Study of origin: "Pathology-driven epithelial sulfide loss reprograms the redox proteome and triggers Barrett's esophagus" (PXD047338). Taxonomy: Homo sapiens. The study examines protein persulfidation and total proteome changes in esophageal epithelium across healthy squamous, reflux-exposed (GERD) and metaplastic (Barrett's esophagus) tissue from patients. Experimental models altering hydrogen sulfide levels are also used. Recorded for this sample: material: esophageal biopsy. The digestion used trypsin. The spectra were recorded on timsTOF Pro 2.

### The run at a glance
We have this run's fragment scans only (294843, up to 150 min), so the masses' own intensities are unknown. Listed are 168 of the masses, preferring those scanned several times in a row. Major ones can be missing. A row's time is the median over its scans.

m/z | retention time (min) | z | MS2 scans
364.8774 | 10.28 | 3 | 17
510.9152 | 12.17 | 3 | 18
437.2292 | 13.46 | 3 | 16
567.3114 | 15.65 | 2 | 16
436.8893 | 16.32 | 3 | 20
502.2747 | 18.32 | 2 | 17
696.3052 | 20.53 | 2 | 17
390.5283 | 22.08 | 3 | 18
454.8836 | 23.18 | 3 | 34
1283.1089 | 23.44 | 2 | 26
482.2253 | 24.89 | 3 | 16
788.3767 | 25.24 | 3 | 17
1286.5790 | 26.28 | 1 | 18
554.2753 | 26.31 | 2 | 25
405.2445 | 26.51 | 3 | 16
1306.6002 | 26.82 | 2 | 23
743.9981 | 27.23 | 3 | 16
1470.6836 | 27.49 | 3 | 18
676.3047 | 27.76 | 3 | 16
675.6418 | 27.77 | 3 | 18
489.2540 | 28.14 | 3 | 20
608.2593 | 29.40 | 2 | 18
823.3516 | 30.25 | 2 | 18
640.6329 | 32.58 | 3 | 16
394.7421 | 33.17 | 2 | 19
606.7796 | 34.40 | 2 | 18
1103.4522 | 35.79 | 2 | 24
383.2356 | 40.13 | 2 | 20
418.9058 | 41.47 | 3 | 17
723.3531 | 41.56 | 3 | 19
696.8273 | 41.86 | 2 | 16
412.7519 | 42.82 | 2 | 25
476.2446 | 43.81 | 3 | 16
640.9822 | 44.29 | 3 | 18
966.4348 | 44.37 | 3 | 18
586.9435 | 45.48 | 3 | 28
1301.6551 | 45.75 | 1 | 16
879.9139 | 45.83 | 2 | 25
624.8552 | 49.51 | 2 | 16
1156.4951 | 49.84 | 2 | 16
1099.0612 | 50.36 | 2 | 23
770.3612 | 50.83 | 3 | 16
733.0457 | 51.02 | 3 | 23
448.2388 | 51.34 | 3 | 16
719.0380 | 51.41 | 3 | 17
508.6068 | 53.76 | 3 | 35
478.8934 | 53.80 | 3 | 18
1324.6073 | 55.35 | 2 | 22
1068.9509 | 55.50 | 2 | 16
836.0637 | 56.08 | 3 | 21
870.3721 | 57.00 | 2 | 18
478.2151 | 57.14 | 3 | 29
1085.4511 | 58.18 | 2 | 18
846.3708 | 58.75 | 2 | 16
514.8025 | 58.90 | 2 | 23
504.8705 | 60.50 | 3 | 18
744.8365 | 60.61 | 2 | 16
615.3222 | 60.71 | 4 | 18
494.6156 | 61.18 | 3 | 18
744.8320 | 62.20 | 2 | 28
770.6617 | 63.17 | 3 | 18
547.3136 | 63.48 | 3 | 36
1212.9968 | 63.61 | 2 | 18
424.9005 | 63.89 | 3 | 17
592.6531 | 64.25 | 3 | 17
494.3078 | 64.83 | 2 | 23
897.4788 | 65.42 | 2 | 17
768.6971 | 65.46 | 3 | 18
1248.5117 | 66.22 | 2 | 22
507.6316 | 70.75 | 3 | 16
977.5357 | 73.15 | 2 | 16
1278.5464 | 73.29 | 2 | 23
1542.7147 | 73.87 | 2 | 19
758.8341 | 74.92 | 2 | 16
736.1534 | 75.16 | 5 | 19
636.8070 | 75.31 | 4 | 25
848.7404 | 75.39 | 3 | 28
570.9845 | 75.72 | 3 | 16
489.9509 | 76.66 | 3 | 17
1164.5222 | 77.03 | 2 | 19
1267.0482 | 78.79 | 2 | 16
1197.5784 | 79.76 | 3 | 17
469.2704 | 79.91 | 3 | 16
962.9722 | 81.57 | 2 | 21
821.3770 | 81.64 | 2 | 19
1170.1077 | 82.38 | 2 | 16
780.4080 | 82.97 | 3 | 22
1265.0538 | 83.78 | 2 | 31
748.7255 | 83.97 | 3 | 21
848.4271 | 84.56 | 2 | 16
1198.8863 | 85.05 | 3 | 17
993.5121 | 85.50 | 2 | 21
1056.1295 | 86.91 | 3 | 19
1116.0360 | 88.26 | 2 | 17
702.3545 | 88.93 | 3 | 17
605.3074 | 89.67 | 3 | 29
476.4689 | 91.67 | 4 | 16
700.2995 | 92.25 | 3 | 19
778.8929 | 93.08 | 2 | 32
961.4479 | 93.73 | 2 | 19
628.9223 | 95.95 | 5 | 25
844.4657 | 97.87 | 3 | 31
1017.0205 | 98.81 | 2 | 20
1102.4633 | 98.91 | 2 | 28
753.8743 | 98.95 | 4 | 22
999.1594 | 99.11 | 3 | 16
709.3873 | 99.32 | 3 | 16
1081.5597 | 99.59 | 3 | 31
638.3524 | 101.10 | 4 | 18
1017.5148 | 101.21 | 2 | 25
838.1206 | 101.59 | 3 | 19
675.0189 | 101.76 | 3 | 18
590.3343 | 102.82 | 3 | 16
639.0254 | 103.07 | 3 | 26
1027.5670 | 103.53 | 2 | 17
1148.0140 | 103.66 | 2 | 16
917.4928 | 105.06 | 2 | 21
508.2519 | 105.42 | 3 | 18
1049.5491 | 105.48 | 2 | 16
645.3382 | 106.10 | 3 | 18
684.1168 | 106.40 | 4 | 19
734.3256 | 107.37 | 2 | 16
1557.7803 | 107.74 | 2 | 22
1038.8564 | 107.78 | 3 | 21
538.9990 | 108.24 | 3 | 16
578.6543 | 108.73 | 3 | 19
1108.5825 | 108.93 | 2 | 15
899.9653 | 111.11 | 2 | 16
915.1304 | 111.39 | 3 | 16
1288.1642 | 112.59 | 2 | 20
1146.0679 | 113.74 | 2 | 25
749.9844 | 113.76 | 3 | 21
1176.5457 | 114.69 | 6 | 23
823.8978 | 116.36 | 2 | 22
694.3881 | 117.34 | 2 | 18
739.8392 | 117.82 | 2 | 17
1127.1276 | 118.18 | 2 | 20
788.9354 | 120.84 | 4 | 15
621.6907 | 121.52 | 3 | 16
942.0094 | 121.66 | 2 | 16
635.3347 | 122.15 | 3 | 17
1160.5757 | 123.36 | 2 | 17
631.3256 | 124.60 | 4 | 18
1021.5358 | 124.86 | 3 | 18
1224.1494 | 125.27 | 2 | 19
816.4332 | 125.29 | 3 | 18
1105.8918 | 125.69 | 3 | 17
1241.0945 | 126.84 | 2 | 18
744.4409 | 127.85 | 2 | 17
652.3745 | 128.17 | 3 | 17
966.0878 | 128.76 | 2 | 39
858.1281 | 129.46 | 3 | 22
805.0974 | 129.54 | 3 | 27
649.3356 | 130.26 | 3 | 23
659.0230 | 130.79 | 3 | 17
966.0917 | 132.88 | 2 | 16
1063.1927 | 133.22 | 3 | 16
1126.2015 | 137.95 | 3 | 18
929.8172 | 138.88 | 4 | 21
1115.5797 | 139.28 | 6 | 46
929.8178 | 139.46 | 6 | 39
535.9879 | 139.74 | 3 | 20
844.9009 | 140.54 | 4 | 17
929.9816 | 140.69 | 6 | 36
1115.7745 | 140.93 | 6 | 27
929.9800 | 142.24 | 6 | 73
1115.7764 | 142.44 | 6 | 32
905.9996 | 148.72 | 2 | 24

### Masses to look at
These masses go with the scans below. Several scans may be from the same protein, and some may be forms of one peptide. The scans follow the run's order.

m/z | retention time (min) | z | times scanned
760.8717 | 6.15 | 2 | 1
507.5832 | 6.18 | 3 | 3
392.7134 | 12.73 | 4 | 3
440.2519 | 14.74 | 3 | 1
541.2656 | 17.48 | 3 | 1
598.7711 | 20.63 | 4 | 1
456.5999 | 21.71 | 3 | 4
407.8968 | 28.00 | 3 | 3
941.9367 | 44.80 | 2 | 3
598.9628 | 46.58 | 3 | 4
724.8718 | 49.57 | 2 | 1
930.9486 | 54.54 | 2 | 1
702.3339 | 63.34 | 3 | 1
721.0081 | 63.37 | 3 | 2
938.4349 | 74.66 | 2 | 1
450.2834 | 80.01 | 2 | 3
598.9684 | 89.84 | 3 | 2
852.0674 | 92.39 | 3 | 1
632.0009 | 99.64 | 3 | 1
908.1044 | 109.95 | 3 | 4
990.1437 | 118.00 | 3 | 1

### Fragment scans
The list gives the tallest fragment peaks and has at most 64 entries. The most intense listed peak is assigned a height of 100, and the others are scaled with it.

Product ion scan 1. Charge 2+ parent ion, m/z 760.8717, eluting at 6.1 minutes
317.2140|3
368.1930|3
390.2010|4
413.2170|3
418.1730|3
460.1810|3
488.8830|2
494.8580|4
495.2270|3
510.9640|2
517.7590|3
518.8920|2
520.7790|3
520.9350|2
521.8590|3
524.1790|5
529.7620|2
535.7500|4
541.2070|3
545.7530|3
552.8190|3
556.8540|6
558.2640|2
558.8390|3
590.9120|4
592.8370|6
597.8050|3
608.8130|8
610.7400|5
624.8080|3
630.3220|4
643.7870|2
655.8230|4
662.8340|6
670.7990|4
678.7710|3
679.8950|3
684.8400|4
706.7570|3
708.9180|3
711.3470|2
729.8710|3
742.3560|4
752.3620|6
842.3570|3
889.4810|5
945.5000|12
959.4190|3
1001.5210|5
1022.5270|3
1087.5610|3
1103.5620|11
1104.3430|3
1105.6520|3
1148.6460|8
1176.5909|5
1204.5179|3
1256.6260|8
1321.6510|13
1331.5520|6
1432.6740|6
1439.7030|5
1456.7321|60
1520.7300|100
Matches: {"AQM[+15.9949]ASAGQGKEEAVK": "high"}
Fragment assignments: 317.21 is y3; 418.17 is b4; 558.26 is y5-17; 752.36 is precursor-17(2+); 945.50 is y9; 1103.56 is y11; 1204.52 is b12; 1321.65 is y13; 1432.67 is y14-17; 1520.73 is precursor

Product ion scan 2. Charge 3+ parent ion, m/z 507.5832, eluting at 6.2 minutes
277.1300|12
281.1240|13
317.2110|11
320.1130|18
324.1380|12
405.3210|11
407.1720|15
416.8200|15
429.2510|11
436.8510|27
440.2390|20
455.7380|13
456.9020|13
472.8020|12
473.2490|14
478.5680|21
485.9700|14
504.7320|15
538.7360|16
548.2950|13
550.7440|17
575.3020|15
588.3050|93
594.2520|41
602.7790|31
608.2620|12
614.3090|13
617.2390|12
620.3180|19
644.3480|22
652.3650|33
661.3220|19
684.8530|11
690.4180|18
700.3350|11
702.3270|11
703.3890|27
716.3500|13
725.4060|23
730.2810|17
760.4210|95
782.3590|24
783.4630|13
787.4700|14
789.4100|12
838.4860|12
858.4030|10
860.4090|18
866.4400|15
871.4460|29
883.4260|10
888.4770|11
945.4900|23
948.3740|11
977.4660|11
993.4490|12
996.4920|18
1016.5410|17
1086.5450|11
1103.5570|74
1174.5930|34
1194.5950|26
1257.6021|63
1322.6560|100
The same neutral mass as scan 1, at another charge and at about the same time. The peaks in common include that scan's y3, y9 and y11.
Matches: {"AQM[+15.9949]ASAGQGKEEAVK": "very high"}
Fragment assignments: 317.21 is y3; 473.25 is y9(2+); 575.30 is y5; 594.25 is b12-17(2+); 661.32 is y13(2+); 703.39 is y6; 716.35 is y14-18(2+); 760.42 is y7; 871.45 is y8-17; 888.48 is y8; 945.49 is y9; 1016.54 is y10; 1086.55 is y11-17; 1103.56 is y11; 1174.59 is y12

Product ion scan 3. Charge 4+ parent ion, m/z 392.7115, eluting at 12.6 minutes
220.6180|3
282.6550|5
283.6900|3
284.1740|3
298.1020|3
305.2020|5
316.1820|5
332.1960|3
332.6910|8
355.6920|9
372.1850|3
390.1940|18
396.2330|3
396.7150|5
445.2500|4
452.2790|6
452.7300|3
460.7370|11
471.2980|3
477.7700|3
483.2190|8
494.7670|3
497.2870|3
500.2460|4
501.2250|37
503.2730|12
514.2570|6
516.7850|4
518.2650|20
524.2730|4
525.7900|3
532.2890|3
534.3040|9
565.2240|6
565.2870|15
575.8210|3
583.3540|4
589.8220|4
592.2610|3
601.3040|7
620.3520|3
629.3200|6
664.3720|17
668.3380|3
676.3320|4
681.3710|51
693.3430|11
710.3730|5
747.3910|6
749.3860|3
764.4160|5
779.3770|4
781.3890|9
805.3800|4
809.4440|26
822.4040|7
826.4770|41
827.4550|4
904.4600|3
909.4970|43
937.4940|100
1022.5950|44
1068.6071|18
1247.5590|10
Matches: {"VGRRPDQQLQGEGK": "high"}
Fragment assignments: 372.19 is y4-18; 390.19 is y4; 396.72 is b7-17(2+); 452.28 is b4-17; 460.74 is b8-17(2+); 500.25 is y5-18; 501.23 is y5-17; 516.79 is b9-18(2+); 518.27 is y5; 525.79 is b9(2+); 589.82 is b10(2+); 681.37 is b6; 809.44 is b7; 909.50 is a8; 937.49 is b8

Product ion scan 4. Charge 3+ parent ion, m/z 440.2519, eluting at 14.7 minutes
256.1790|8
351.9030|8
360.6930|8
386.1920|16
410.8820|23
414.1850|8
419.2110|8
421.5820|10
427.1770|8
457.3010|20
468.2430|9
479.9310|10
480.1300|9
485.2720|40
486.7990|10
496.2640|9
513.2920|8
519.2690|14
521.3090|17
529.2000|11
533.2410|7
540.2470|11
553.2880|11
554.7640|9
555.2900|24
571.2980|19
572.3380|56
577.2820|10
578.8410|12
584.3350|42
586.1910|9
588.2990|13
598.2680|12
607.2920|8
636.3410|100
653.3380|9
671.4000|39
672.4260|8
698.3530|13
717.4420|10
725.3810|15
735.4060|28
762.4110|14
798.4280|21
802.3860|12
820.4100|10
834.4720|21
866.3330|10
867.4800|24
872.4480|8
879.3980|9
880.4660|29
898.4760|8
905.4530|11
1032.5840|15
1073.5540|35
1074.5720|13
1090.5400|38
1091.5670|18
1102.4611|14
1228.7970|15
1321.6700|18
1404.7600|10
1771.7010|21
Matches: {"VKQEVVDVM[+15.9949]KK": "very high"}
Fragment assignments: 468.24 is b4-17; 485.27 is b4; 521.31 is y4; 572.34 is y5-64; 584.34 is b5; 636.34 is y5; 735.41 is y6; 798.43 is b7; 834.47 is y7; 880.47 is b8-17; 1073.55 is y9-18; 1091.57 is y9

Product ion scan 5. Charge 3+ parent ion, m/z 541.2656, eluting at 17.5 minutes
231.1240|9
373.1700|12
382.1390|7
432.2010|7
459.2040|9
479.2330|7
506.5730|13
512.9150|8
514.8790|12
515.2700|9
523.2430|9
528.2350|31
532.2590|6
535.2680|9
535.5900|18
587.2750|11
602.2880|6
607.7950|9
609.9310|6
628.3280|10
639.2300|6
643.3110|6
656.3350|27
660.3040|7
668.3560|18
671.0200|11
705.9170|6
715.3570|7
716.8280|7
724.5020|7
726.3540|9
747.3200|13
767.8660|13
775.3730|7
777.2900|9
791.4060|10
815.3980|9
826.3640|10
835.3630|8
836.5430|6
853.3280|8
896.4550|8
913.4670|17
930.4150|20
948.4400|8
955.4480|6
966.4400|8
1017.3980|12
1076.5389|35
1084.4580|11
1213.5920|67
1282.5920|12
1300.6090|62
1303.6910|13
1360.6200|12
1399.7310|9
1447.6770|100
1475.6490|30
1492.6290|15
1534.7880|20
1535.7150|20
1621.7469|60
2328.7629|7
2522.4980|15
Matches: {"SSFSHYSGLKHEDK": "high"}
Fragment assignments: 373.17 is y3-18; 528.24 is y4; 535.59 is precursor-17(3+); 656.34 is y5; 715.36 is y12-18(2+); 767.87 is y13(2+); 896.46 is y8-17; 913.47 is y8; 966.44 is b9; 1076.54 is y9; 1213.59 is y10; 1282.59 is y11-18; 1300.61 is y11; 1360.62 is b12; 1447.68 is y12; 1475.65 is b13; 1621.75 is precursor

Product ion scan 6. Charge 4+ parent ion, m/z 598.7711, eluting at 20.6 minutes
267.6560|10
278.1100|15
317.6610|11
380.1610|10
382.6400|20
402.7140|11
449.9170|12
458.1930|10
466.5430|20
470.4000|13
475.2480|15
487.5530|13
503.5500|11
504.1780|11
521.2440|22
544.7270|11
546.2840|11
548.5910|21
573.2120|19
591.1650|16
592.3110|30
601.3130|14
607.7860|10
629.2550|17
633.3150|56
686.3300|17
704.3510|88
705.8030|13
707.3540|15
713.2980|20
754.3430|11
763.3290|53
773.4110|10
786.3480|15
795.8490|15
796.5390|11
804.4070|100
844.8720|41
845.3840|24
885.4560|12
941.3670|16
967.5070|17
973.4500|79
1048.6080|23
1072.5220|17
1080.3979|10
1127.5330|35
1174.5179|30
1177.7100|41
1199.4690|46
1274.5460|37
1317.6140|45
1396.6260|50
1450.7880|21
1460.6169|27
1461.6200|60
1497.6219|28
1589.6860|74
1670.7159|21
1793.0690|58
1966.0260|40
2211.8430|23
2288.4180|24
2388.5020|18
Matches: not identified

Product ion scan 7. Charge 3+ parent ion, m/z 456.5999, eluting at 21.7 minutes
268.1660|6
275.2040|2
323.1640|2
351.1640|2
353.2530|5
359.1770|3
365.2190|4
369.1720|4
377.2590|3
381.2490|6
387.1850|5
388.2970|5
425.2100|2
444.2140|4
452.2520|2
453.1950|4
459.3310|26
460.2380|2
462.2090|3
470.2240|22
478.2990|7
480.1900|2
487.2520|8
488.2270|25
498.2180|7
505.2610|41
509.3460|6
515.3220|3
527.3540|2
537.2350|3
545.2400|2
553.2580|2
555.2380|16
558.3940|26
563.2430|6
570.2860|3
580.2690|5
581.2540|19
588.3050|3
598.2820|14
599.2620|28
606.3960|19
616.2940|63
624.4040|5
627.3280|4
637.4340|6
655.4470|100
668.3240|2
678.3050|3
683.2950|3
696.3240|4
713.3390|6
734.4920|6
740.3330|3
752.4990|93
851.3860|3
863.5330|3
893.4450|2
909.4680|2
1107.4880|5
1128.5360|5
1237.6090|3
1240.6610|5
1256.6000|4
Matches: {"KEETQPPVALKK": "very high"}
Fragment assignments: 268.17 is int. PVA; 275.20 is y2; 365.22 is int. PPVA; 369.17 is b3-18; 381.25 is int. PVAL; 387.19 is b3; 388.30 is y3; 459.33 is y4; 460.24 is a4; 470.22 is b4-18; 478.30 is int. PPVAL; 488.23 is b4; 509.35 is int. PVALK; 558.39 is y5; 598.28 is b5-18; 599.26 is b5-17; 606.40 is int. PPVALK; 616.29 is b5; 655.45 is y6; 696.32 is b6-17; 713.34 is b6; 752.50 is y7; 863.53 is y8-17; 909.47 is b8

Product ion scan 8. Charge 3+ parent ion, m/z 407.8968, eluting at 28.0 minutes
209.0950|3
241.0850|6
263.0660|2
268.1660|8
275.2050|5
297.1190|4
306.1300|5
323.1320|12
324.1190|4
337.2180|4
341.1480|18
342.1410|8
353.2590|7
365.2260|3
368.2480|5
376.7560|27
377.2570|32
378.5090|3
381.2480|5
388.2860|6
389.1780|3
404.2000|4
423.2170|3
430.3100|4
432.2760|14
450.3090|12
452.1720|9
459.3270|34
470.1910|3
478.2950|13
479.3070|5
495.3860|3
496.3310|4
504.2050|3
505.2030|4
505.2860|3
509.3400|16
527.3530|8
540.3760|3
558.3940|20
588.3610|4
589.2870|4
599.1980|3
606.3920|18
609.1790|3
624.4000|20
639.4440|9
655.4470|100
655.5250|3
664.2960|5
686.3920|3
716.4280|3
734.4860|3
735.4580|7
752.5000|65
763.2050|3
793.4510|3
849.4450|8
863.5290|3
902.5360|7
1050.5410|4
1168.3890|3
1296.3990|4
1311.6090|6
Relative to scan 7, this peptide measures about 146.11 Da lighter. Shared peaks include scan 7's y2, y4, y5, y6 and y7. Shifted by that mass: that scan's b5 to 470.19 (b4 here).
Matches: {"[-18.0106]-EETQPPVALKK": "moderate"}
Fragment assignments: 241.09 is b2; 268.17 is int. PVA; 275.21 is y2; 324.12 is b3-18; 368.25 is y7-17(2+); 376.76 is y7(2+); 381.25 is int. PVAL; 388.29 is y3; 432.28 is y8-17(2+); 452.17 is b4-18; 459.33 is y4; 470.19 is b4; 509.34 is int. PVALK; 558.39 is y5; 606.39 is int. PPVALK; 655.45 is y6; 664.30 is b6; 752.50 is y7; 863.53 is y8-17

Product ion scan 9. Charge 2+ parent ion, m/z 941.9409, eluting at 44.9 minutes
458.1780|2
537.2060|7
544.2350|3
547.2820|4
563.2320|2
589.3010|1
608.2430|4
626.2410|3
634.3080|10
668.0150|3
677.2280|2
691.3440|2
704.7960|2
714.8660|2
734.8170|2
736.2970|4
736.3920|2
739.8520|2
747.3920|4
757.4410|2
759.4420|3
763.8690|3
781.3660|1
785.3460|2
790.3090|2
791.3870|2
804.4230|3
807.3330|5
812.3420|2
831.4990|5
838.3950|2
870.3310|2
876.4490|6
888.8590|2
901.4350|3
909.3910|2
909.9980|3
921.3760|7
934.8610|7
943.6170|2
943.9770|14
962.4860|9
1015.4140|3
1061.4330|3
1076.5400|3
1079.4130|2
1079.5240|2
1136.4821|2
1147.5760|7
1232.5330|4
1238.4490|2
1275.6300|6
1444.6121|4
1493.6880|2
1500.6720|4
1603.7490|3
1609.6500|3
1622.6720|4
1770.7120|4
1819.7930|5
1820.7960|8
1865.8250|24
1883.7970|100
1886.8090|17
Matches: {"M[+15.9949]LEM[+15.9949]AQANSAGISDAVSR": "very high"}
Fragment assignments: 537.21 is b4; 547.28 is y5; 608.24 is b5; 634.31 is y6; 736.30 is b6; 747.39 is y7; 790.31 is b7-17; 804.42 is y8; 807.33 is b7; 921.38 is b8; 962.49 is y10; 1061.43 is b10-18; 1076.54 is y11; 1136.48 is b11; 1147.58 is y12; 1232.53 is b12-17; 1275.63 is y13; 1493.69 is y15

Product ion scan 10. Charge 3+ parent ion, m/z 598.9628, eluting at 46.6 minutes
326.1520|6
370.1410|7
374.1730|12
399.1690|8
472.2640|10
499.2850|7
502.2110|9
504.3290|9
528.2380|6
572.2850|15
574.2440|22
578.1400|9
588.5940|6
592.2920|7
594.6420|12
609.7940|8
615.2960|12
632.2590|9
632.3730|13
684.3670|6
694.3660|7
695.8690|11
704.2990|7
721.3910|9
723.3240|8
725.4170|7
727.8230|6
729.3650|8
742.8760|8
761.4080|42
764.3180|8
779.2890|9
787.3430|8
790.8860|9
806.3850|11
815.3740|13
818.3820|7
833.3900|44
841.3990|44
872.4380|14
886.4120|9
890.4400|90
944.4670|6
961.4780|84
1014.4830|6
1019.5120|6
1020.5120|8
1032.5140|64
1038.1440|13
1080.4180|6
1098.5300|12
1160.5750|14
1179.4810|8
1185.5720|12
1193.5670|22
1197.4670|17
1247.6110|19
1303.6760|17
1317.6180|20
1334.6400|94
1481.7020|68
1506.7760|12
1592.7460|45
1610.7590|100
Matches: {"LAEFSSQAAEEEEKVK": "very high"}
Fragment assignments: 572.29 is y10-17(2+); 615.30 is y11-18(2+); 632.37 is y5; 761.41 is y6; 841.40 is y15(2+); 872.44 is y7-18; 890.44 is y7; 944.47 is y8-17; 961.48 is y8; 1032.51 is y9; 1160.58 is y10; 1247.61 is y11; 1317.62 is y12-17; 1334.64 is y12; 1481.70 is y13; 1592.75 is y14-18; 1610.76 is y14

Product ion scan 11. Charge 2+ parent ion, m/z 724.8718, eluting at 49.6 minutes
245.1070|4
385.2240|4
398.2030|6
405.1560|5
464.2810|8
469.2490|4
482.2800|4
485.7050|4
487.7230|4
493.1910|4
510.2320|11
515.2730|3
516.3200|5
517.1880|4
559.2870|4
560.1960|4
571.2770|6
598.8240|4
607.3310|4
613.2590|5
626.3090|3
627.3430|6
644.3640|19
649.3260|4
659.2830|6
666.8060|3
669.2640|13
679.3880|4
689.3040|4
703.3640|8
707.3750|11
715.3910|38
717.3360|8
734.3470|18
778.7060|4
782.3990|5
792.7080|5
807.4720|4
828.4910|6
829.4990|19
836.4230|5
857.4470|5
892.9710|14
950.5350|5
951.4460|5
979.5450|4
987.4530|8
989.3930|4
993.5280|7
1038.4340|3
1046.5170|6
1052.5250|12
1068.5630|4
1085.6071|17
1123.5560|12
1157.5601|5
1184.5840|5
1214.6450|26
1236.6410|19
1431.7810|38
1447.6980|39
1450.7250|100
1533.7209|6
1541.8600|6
Matches: {"AYEEQLAQLQQK": "very high"}
Fragment assignments: 385.22 is y3-18; 493.19 is b4; 516.32 is y4; 598.82 is y10-18(2+); 627.34 is y5-17; 644.36 is y5; 734.35 is b6; 828.49 is y7; 1046.52 is b9; 1068.56 is y9-17; 1085.61 is y9; 1157.56 is b10-17; 1214.65 is y10

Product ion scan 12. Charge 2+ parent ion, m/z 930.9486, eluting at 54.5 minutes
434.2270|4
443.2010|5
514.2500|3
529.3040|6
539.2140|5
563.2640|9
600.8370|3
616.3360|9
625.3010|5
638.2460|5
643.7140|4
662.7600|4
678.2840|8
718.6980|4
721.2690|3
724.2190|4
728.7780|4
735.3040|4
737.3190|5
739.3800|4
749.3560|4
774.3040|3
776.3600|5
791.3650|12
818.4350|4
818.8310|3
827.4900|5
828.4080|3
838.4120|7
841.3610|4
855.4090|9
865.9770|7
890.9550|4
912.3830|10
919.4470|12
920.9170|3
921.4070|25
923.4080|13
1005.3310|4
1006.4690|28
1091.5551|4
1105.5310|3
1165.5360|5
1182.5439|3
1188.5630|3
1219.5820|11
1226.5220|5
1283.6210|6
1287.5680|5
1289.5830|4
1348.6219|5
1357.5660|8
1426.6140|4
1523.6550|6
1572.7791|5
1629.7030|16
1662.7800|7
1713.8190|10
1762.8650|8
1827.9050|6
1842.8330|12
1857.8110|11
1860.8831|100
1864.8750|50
Matches: {"AQAELENVSGALN[+0.9840]EAESK": "very high"}
Fragment assignments: 434.23 is y4; 563.26 is y5; 678.28 is y6; 791.37 is y7; 855.41 is b8; 919.45 is y9; 1006.47 is y10; 1105.53 is y11; 1219.58 is y12; 1348.62 is y13; 1860.88 is precursor

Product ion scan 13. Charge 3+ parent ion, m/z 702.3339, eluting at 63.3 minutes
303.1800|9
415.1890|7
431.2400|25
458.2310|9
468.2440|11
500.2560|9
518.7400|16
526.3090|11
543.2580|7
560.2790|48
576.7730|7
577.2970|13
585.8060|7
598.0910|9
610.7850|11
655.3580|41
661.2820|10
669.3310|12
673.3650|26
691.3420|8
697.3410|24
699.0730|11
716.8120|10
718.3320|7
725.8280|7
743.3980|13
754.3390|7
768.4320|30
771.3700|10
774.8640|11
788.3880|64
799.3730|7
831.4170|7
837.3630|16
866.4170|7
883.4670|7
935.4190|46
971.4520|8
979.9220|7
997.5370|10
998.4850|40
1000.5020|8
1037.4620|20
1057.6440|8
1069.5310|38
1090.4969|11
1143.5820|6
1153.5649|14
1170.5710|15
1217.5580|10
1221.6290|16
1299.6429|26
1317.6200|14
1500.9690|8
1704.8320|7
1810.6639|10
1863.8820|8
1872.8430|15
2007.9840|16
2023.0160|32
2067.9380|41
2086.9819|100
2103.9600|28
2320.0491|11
Matches: {"RLQQELDDATM[+15.9949]DLEQQR": "very high"}
Fragment assignments: 303.18 is y2; 431.24 is y3; 518.74 is y8(2+); 526.31 is b4; 543.26 is y4-17; 560.28 is y4; 655.36 is b5; 673.37 is y5; 716.81 is b12(2+); 725.83 is y12(2+); 768.43 is b6; 771.37 is y6-17; 788.39 is y6; 883.47 is b7; 935.42 is y7; 998.49 is b8; 1069.53 is b9; 1090.50 is y9-17; 1153.56 is b10-17; 1170.57 is b10; 1317.62 is b11

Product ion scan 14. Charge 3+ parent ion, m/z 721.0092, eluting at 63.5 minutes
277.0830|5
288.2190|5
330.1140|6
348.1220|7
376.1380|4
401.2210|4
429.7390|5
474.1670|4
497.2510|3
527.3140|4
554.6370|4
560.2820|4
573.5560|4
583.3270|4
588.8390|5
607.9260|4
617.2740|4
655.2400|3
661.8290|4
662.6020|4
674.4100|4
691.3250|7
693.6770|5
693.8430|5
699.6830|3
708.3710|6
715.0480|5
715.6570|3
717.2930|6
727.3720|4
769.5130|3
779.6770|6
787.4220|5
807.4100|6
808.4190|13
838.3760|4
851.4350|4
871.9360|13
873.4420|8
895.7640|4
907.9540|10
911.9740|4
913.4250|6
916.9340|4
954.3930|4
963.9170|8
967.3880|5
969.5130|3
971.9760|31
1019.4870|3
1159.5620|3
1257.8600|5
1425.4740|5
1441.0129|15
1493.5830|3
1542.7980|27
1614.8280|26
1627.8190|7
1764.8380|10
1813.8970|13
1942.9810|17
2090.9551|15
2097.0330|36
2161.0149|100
Matches: {"AM[+15.9949]EAEAAGLREQLEEEAAAR": "high"}
Fragment assignments: 330.11 is b3-18; 348.12 is b3; 693.84 is b13(2+); 727.37 is y13-18(2+); 807.41 is y15(2+); 871.94 is y16(2+); 971.98 is y18(2+); 1542.80 is y14; 1813.90 is y17; 1942.98 is y18; 2161.01 is precursor

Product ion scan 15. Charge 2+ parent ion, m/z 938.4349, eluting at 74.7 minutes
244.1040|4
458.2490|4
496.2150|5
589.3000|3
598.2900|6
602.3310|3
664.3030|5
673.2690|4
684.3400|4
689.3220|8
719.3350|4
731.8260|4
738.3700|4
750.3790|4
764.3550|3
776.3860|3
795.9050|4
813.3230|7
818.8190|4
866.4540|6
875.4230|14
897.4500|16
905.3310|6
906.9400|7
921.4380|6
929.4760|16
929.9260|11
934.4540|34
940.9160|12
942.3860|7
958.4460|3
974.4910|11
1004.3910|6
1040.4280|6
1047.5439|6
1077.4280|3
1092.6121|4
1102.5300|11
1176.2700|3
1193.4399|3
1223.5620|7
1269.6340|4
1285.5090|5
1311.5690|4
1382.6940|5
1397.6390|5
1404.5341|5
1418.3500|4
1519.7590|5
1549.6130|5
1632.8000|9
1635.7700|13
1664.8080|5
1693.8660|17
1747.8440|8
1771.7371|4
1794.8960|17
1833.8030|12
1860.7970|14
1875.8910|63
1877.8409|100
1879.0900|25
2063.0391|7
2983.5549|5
Matches: {"NEIN[+0.9840]GNWISASSINEAR": "low", "NEINGN[+0.9840]WISASSINEAR": "very low"}
Fragment assignments (top candidate): 602.33 is y5; 776.39 is y7; 929.93 is precursor-17(2+); 934.45 is y9; 1047.54 is y10; 1632.80 is y15; 1875.89 is precursor

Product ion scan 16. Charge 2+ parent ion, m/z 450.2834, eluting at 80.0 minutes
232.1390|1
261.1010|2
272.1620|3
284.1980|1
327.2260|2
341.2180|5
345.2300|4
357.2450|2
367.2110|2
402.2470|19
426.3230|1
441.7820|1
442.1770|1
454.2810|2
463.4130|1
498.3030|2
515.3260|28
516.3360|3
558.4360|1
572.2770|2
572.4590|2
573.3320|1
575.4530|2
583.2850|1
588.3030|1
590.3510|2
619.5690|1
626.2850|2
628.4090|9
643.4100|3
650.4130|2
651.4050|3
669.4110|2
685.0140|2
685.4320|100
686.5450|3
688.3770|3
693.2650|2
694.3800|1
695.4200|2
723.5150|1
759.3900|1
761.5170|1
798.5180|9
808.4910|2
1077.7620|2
Matches: {"TLGILGLGR": "moderate", "TLGIIGLGR": "very low"}
Fragment assignments (top candidate): 232.14 is y2; 272.16 is b3; 284.20 is int. LGI; 341.22 is int. GILG; 345.23 is y3; 402.25 is y4; 441.78 is precursor-17(2+); 498.30 is y5-17; 515.33 is y5; 628.41 is y6; 650.41 is b7-18; 685.43 is y7; 798.52 is y8

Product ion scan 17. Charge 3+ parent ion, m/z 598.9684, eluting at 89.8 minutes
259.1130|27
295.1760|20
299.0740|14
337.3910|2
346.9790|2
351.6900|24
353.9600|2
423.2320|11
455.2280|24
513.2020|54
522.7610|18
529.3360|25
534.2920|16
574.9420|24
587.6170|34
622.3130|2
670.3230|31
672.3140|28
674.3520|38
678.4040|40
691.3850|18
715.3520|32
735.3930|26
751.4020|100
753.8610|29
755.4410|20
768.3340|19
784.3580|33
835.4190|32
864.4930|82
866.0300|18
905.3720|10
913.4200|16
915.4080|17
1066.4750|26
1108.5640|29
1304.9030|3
Matches: {"KYYTNNFITNLTFR": "high"}
Fragment assignments: 423.23 is y3; 455.23 is b3; 522.76 is b8(2+); 670.32 is b5; 751.40 is y6; 784.36 is b6; 864.49 is y7; 913.42 is b7-18; 1108.56 is y9-17

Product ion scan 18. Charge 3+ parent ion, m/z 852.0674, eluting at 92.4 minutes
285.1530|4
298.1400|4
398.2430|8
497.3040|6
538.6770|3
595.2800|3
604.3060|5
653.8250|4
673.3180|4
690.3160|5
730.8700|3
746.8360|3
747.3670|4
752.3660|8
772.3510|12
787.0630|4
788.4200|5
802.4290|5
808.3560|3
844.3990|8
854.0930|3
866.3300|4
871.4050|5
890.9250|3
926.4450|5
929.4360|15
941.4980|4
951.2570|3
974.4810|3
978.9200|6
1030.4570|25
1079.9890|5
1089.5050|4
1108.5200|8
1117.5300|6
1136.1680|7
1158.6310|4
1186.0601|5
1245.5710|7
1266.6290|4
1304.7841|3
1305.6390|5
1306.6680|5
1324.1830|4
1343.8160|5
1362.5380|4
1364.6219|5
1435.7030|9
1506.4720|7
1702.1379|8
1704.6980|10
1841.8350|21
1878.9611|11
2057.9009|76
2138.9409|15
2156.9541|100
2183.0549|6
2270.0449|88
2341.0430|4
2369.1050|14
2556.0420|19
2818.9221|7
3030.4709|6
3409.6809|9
Matches: {"ANVIVTDWYGAHGDDPYTLQYR": "high"}
Fragment assignments: 285.15 is b3; 398.24 is b4; 497.30 is b5; 746.84 is y13(2+); 978.92 is y16(2+); 1364.62 is y11; 1841.84 is y15; 2057.90 is y17; 2138.94 is y18-18; 2156.95 is y18; 2270.04 is y19; 2369.11 is y20

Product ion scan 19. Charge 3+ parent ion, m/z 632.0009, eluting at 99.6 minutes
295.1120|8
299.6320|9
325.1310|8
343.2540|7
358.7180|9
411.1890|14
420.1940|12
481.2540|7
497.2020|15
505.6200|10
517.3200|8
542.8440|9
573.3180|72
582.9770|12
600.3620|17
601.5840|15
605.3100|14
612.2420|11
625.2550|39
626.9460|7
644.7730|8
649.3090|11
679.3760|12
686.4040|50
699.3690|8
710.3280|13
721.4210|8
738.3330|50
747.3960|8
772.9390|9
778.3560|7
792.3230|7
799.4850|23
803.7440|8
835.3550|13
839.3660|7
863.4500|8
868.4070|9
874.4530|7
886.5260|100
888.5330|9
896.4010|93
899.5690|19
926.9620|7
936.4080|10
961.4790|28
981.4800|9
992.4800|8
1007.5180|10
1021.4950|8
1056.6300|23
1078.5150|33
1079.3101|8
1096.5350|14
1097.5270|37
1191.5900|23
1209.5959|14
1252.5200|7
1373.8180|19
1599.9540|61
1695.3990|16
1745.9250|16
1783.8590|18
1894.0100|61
Matches: {"FM[+15.9949]GTELN[+0.9840]GKTLGILGLGR": "low"}
Fragment assignments: 295.11 is b2; 542.84 is y11(2+); 600.36 is y12(2+); 721.42 is y14(2+); 792.32 is b7-18; 899.57 is y9; 1191.59 is b11-18; 1209.60 is b11; 1894.01 is precursor

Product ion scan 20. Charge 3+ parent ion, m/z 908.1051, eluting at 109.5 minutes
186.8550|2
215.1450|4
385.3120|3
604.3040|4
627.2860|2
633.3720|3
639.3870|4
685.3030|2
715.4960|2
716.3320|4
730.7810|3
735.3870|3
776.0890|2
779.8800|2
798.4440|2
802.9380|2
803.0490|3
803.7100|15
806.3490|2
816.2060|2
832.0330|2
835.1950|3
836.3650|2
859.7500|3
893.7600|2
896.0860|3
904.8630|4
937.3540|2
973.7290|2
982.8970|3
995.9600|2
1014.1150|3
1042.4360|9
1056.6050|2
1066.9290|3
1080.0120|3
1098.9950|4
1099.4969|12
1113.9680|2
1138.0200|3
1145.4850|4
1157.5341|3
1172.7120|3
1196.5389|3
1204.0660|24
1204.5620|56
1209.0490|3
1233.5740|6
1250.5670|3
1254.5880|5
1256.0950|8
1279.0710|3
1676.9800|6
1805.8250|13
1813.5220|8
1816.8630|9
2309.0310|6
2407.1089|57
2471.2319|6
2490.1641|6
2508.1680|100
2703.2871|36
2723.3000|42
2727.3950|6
Matches: {"TLTPIIQEYFEHGDTNEVAEM[+15.9949]LR": "high"}
Fragment assignments: 803.05 is y20(3+); 1080.01 is b19(2+); 1099.00 is y18(2+); 1204.07 is y20(2+); 1204.56 is y20(2+) 13C; 1209.05 is b21-18(2+); 1250.57 is y11; 1254.59 is y21(2+); 2407.11 is y20; 2490.16 is y21-18; 2508.17 is y21

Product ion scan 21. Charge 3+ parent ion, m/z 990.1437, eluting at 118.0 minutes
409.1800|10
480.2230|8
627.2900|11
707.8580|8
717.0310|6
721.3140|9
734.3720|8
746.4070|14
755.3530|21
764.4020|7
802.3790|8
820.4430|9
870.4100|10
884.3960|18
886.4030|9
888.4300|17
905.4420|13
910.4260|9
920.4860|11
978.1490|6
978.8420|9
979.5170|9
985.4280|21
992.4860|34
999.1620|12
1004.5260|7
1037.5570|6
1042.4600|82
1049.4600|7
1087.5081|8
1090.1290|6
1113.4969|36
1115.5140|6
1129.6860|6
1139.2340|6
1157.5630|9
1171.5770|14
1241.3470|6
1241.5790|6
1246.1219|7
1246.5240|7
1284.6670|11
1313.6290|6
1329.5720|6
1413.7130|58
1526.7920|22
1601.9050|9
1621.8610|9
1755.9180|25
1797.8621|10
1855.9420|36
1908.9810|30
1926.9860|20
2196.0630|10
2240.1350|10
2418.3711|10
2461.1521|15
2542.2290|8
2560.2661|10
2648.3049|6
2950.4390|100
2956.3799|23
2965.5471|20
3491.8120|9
Matches: {"KEIEVDSSPSVLEILDTAGTEQFASM[+15.9949]R": "very high"}
Fragment assignments: 480.22 is y4; 627.29 is y5; 755.35 is y6; 820.44 is b15(2+); 870.41 is b8-18; 884.40 is y7; 888.43 is b8; 992.49 is y18(2+); 1042.46 is y9; 1113.50 is y10; 1171.58 is b11; 1284.67 is b12; 1329.57 is y12; 1413.71 is b13; 1526.79 is b14; 1621.86 is b15-18; 1797.86 is y16; 1855.94 is b17; 1908.98 is b18-18; 1926.99 is b18; 2542.23 is b24-18; 2560.27 is b24

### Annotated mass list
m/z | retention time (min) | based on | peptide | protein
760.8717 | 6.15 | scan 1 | AQM[+15.9949]ASAGQGKEEAVK | MYH14
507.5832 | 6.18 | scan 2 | AQM[+15.9949]ASAGQGKEEAVK | MYH14
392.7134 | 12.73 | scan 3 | VGRRPDQQLQGEGK | SERBP1
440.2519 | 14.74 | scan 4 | VKQEVVDVM[+15.9949]KK | GOLGA4
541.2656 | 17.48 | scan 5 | SSFSHYSGLKHEDK | SERBP1
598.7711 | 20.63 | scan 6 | unassigned | -
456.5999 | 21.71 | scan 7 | KEETQPPVALKK | SERBP1
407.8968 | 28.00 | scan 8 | [-18.0106]-EETQPPVALKK (uncertain) | SERBP1, if the peptide is right
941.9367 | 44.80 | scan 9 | M[+15.9949]LEM[+15.9949]AQANSAGISDAVSR | GOLGA4
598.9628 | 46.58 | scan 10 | LAEFSSQAAEEEEKVK | MYH14
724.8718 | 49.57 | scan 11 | AYEEQLAQLQQK | GOLGA4
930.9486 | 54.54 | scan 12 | AQAELENVSGALN[+0.9840]EAESK | MYH14
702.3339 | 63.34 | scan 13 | RLQQELDDATM[+15.9949]DLEQQR | MYH14
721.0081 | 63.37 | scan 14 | AM[+15.9949]EAEAAGLREQLEEEAAAR | MYH14
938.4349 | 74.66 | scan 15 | NEIN[+0.9840]GNWISASSINEAR (only a guess) | PDCD4, if the peptide is right
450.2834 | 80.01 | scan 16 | TLGILGLGR (I or L uncertain) | PHGDH (or a close relative)
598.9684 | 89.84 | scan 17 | KYYTNNFITNLTFR | CLCA2
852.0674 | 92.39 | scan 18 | ANVIVTDWYGAHGDDPYTLQYR | CLCA2
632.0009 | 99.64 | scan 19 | FM[+15.9949]GTELN[+0.9840]GKTLGILGLGR (uncertain) | PHGDH, if the peptide is right
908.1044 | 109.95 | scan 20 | TLTPIIQEYFEHGDTNEVAEM[+15.9949]LR | PDCD4
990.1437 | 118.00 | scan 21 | KEIEVDSSPSVLEILDTAGTEQFASM[+15.9949]R | RAP2B (or a close relative)

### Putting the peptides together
- Scans 1, 2, 10, 12, 13 and 14: 5 peptides of Myosin-14 (MYH14, Q7Z406). These scans cover residues 1025-1040, 1302-1319, 1357-1376, 1441-1457 and 1648-1662 of its 1995 residues.
- Scans 3, 5 and 7: 3 peptides of SERPINE1 mRNA-binding protein 1 (SERBP1, Q8NC51). These scans cover residues 92-103, 109-122 and 202-215 of its 408 residues. Scan 8 may belong here too.
- Scans 4, 9 and 11: 3 peptides of Golgin subfamily A member 4 (GOLGA4, Q13439). These scans cover residues 462-472, 816-827 and 1003-1020 of its 2230 residues.
- Scans 17 and 18: 2 peptides of Calcium-activated chloride channel regulator 2 (CLCA2, Q9UQC9). These scans cover residues 109-130 and 547-560 of its 943 residues.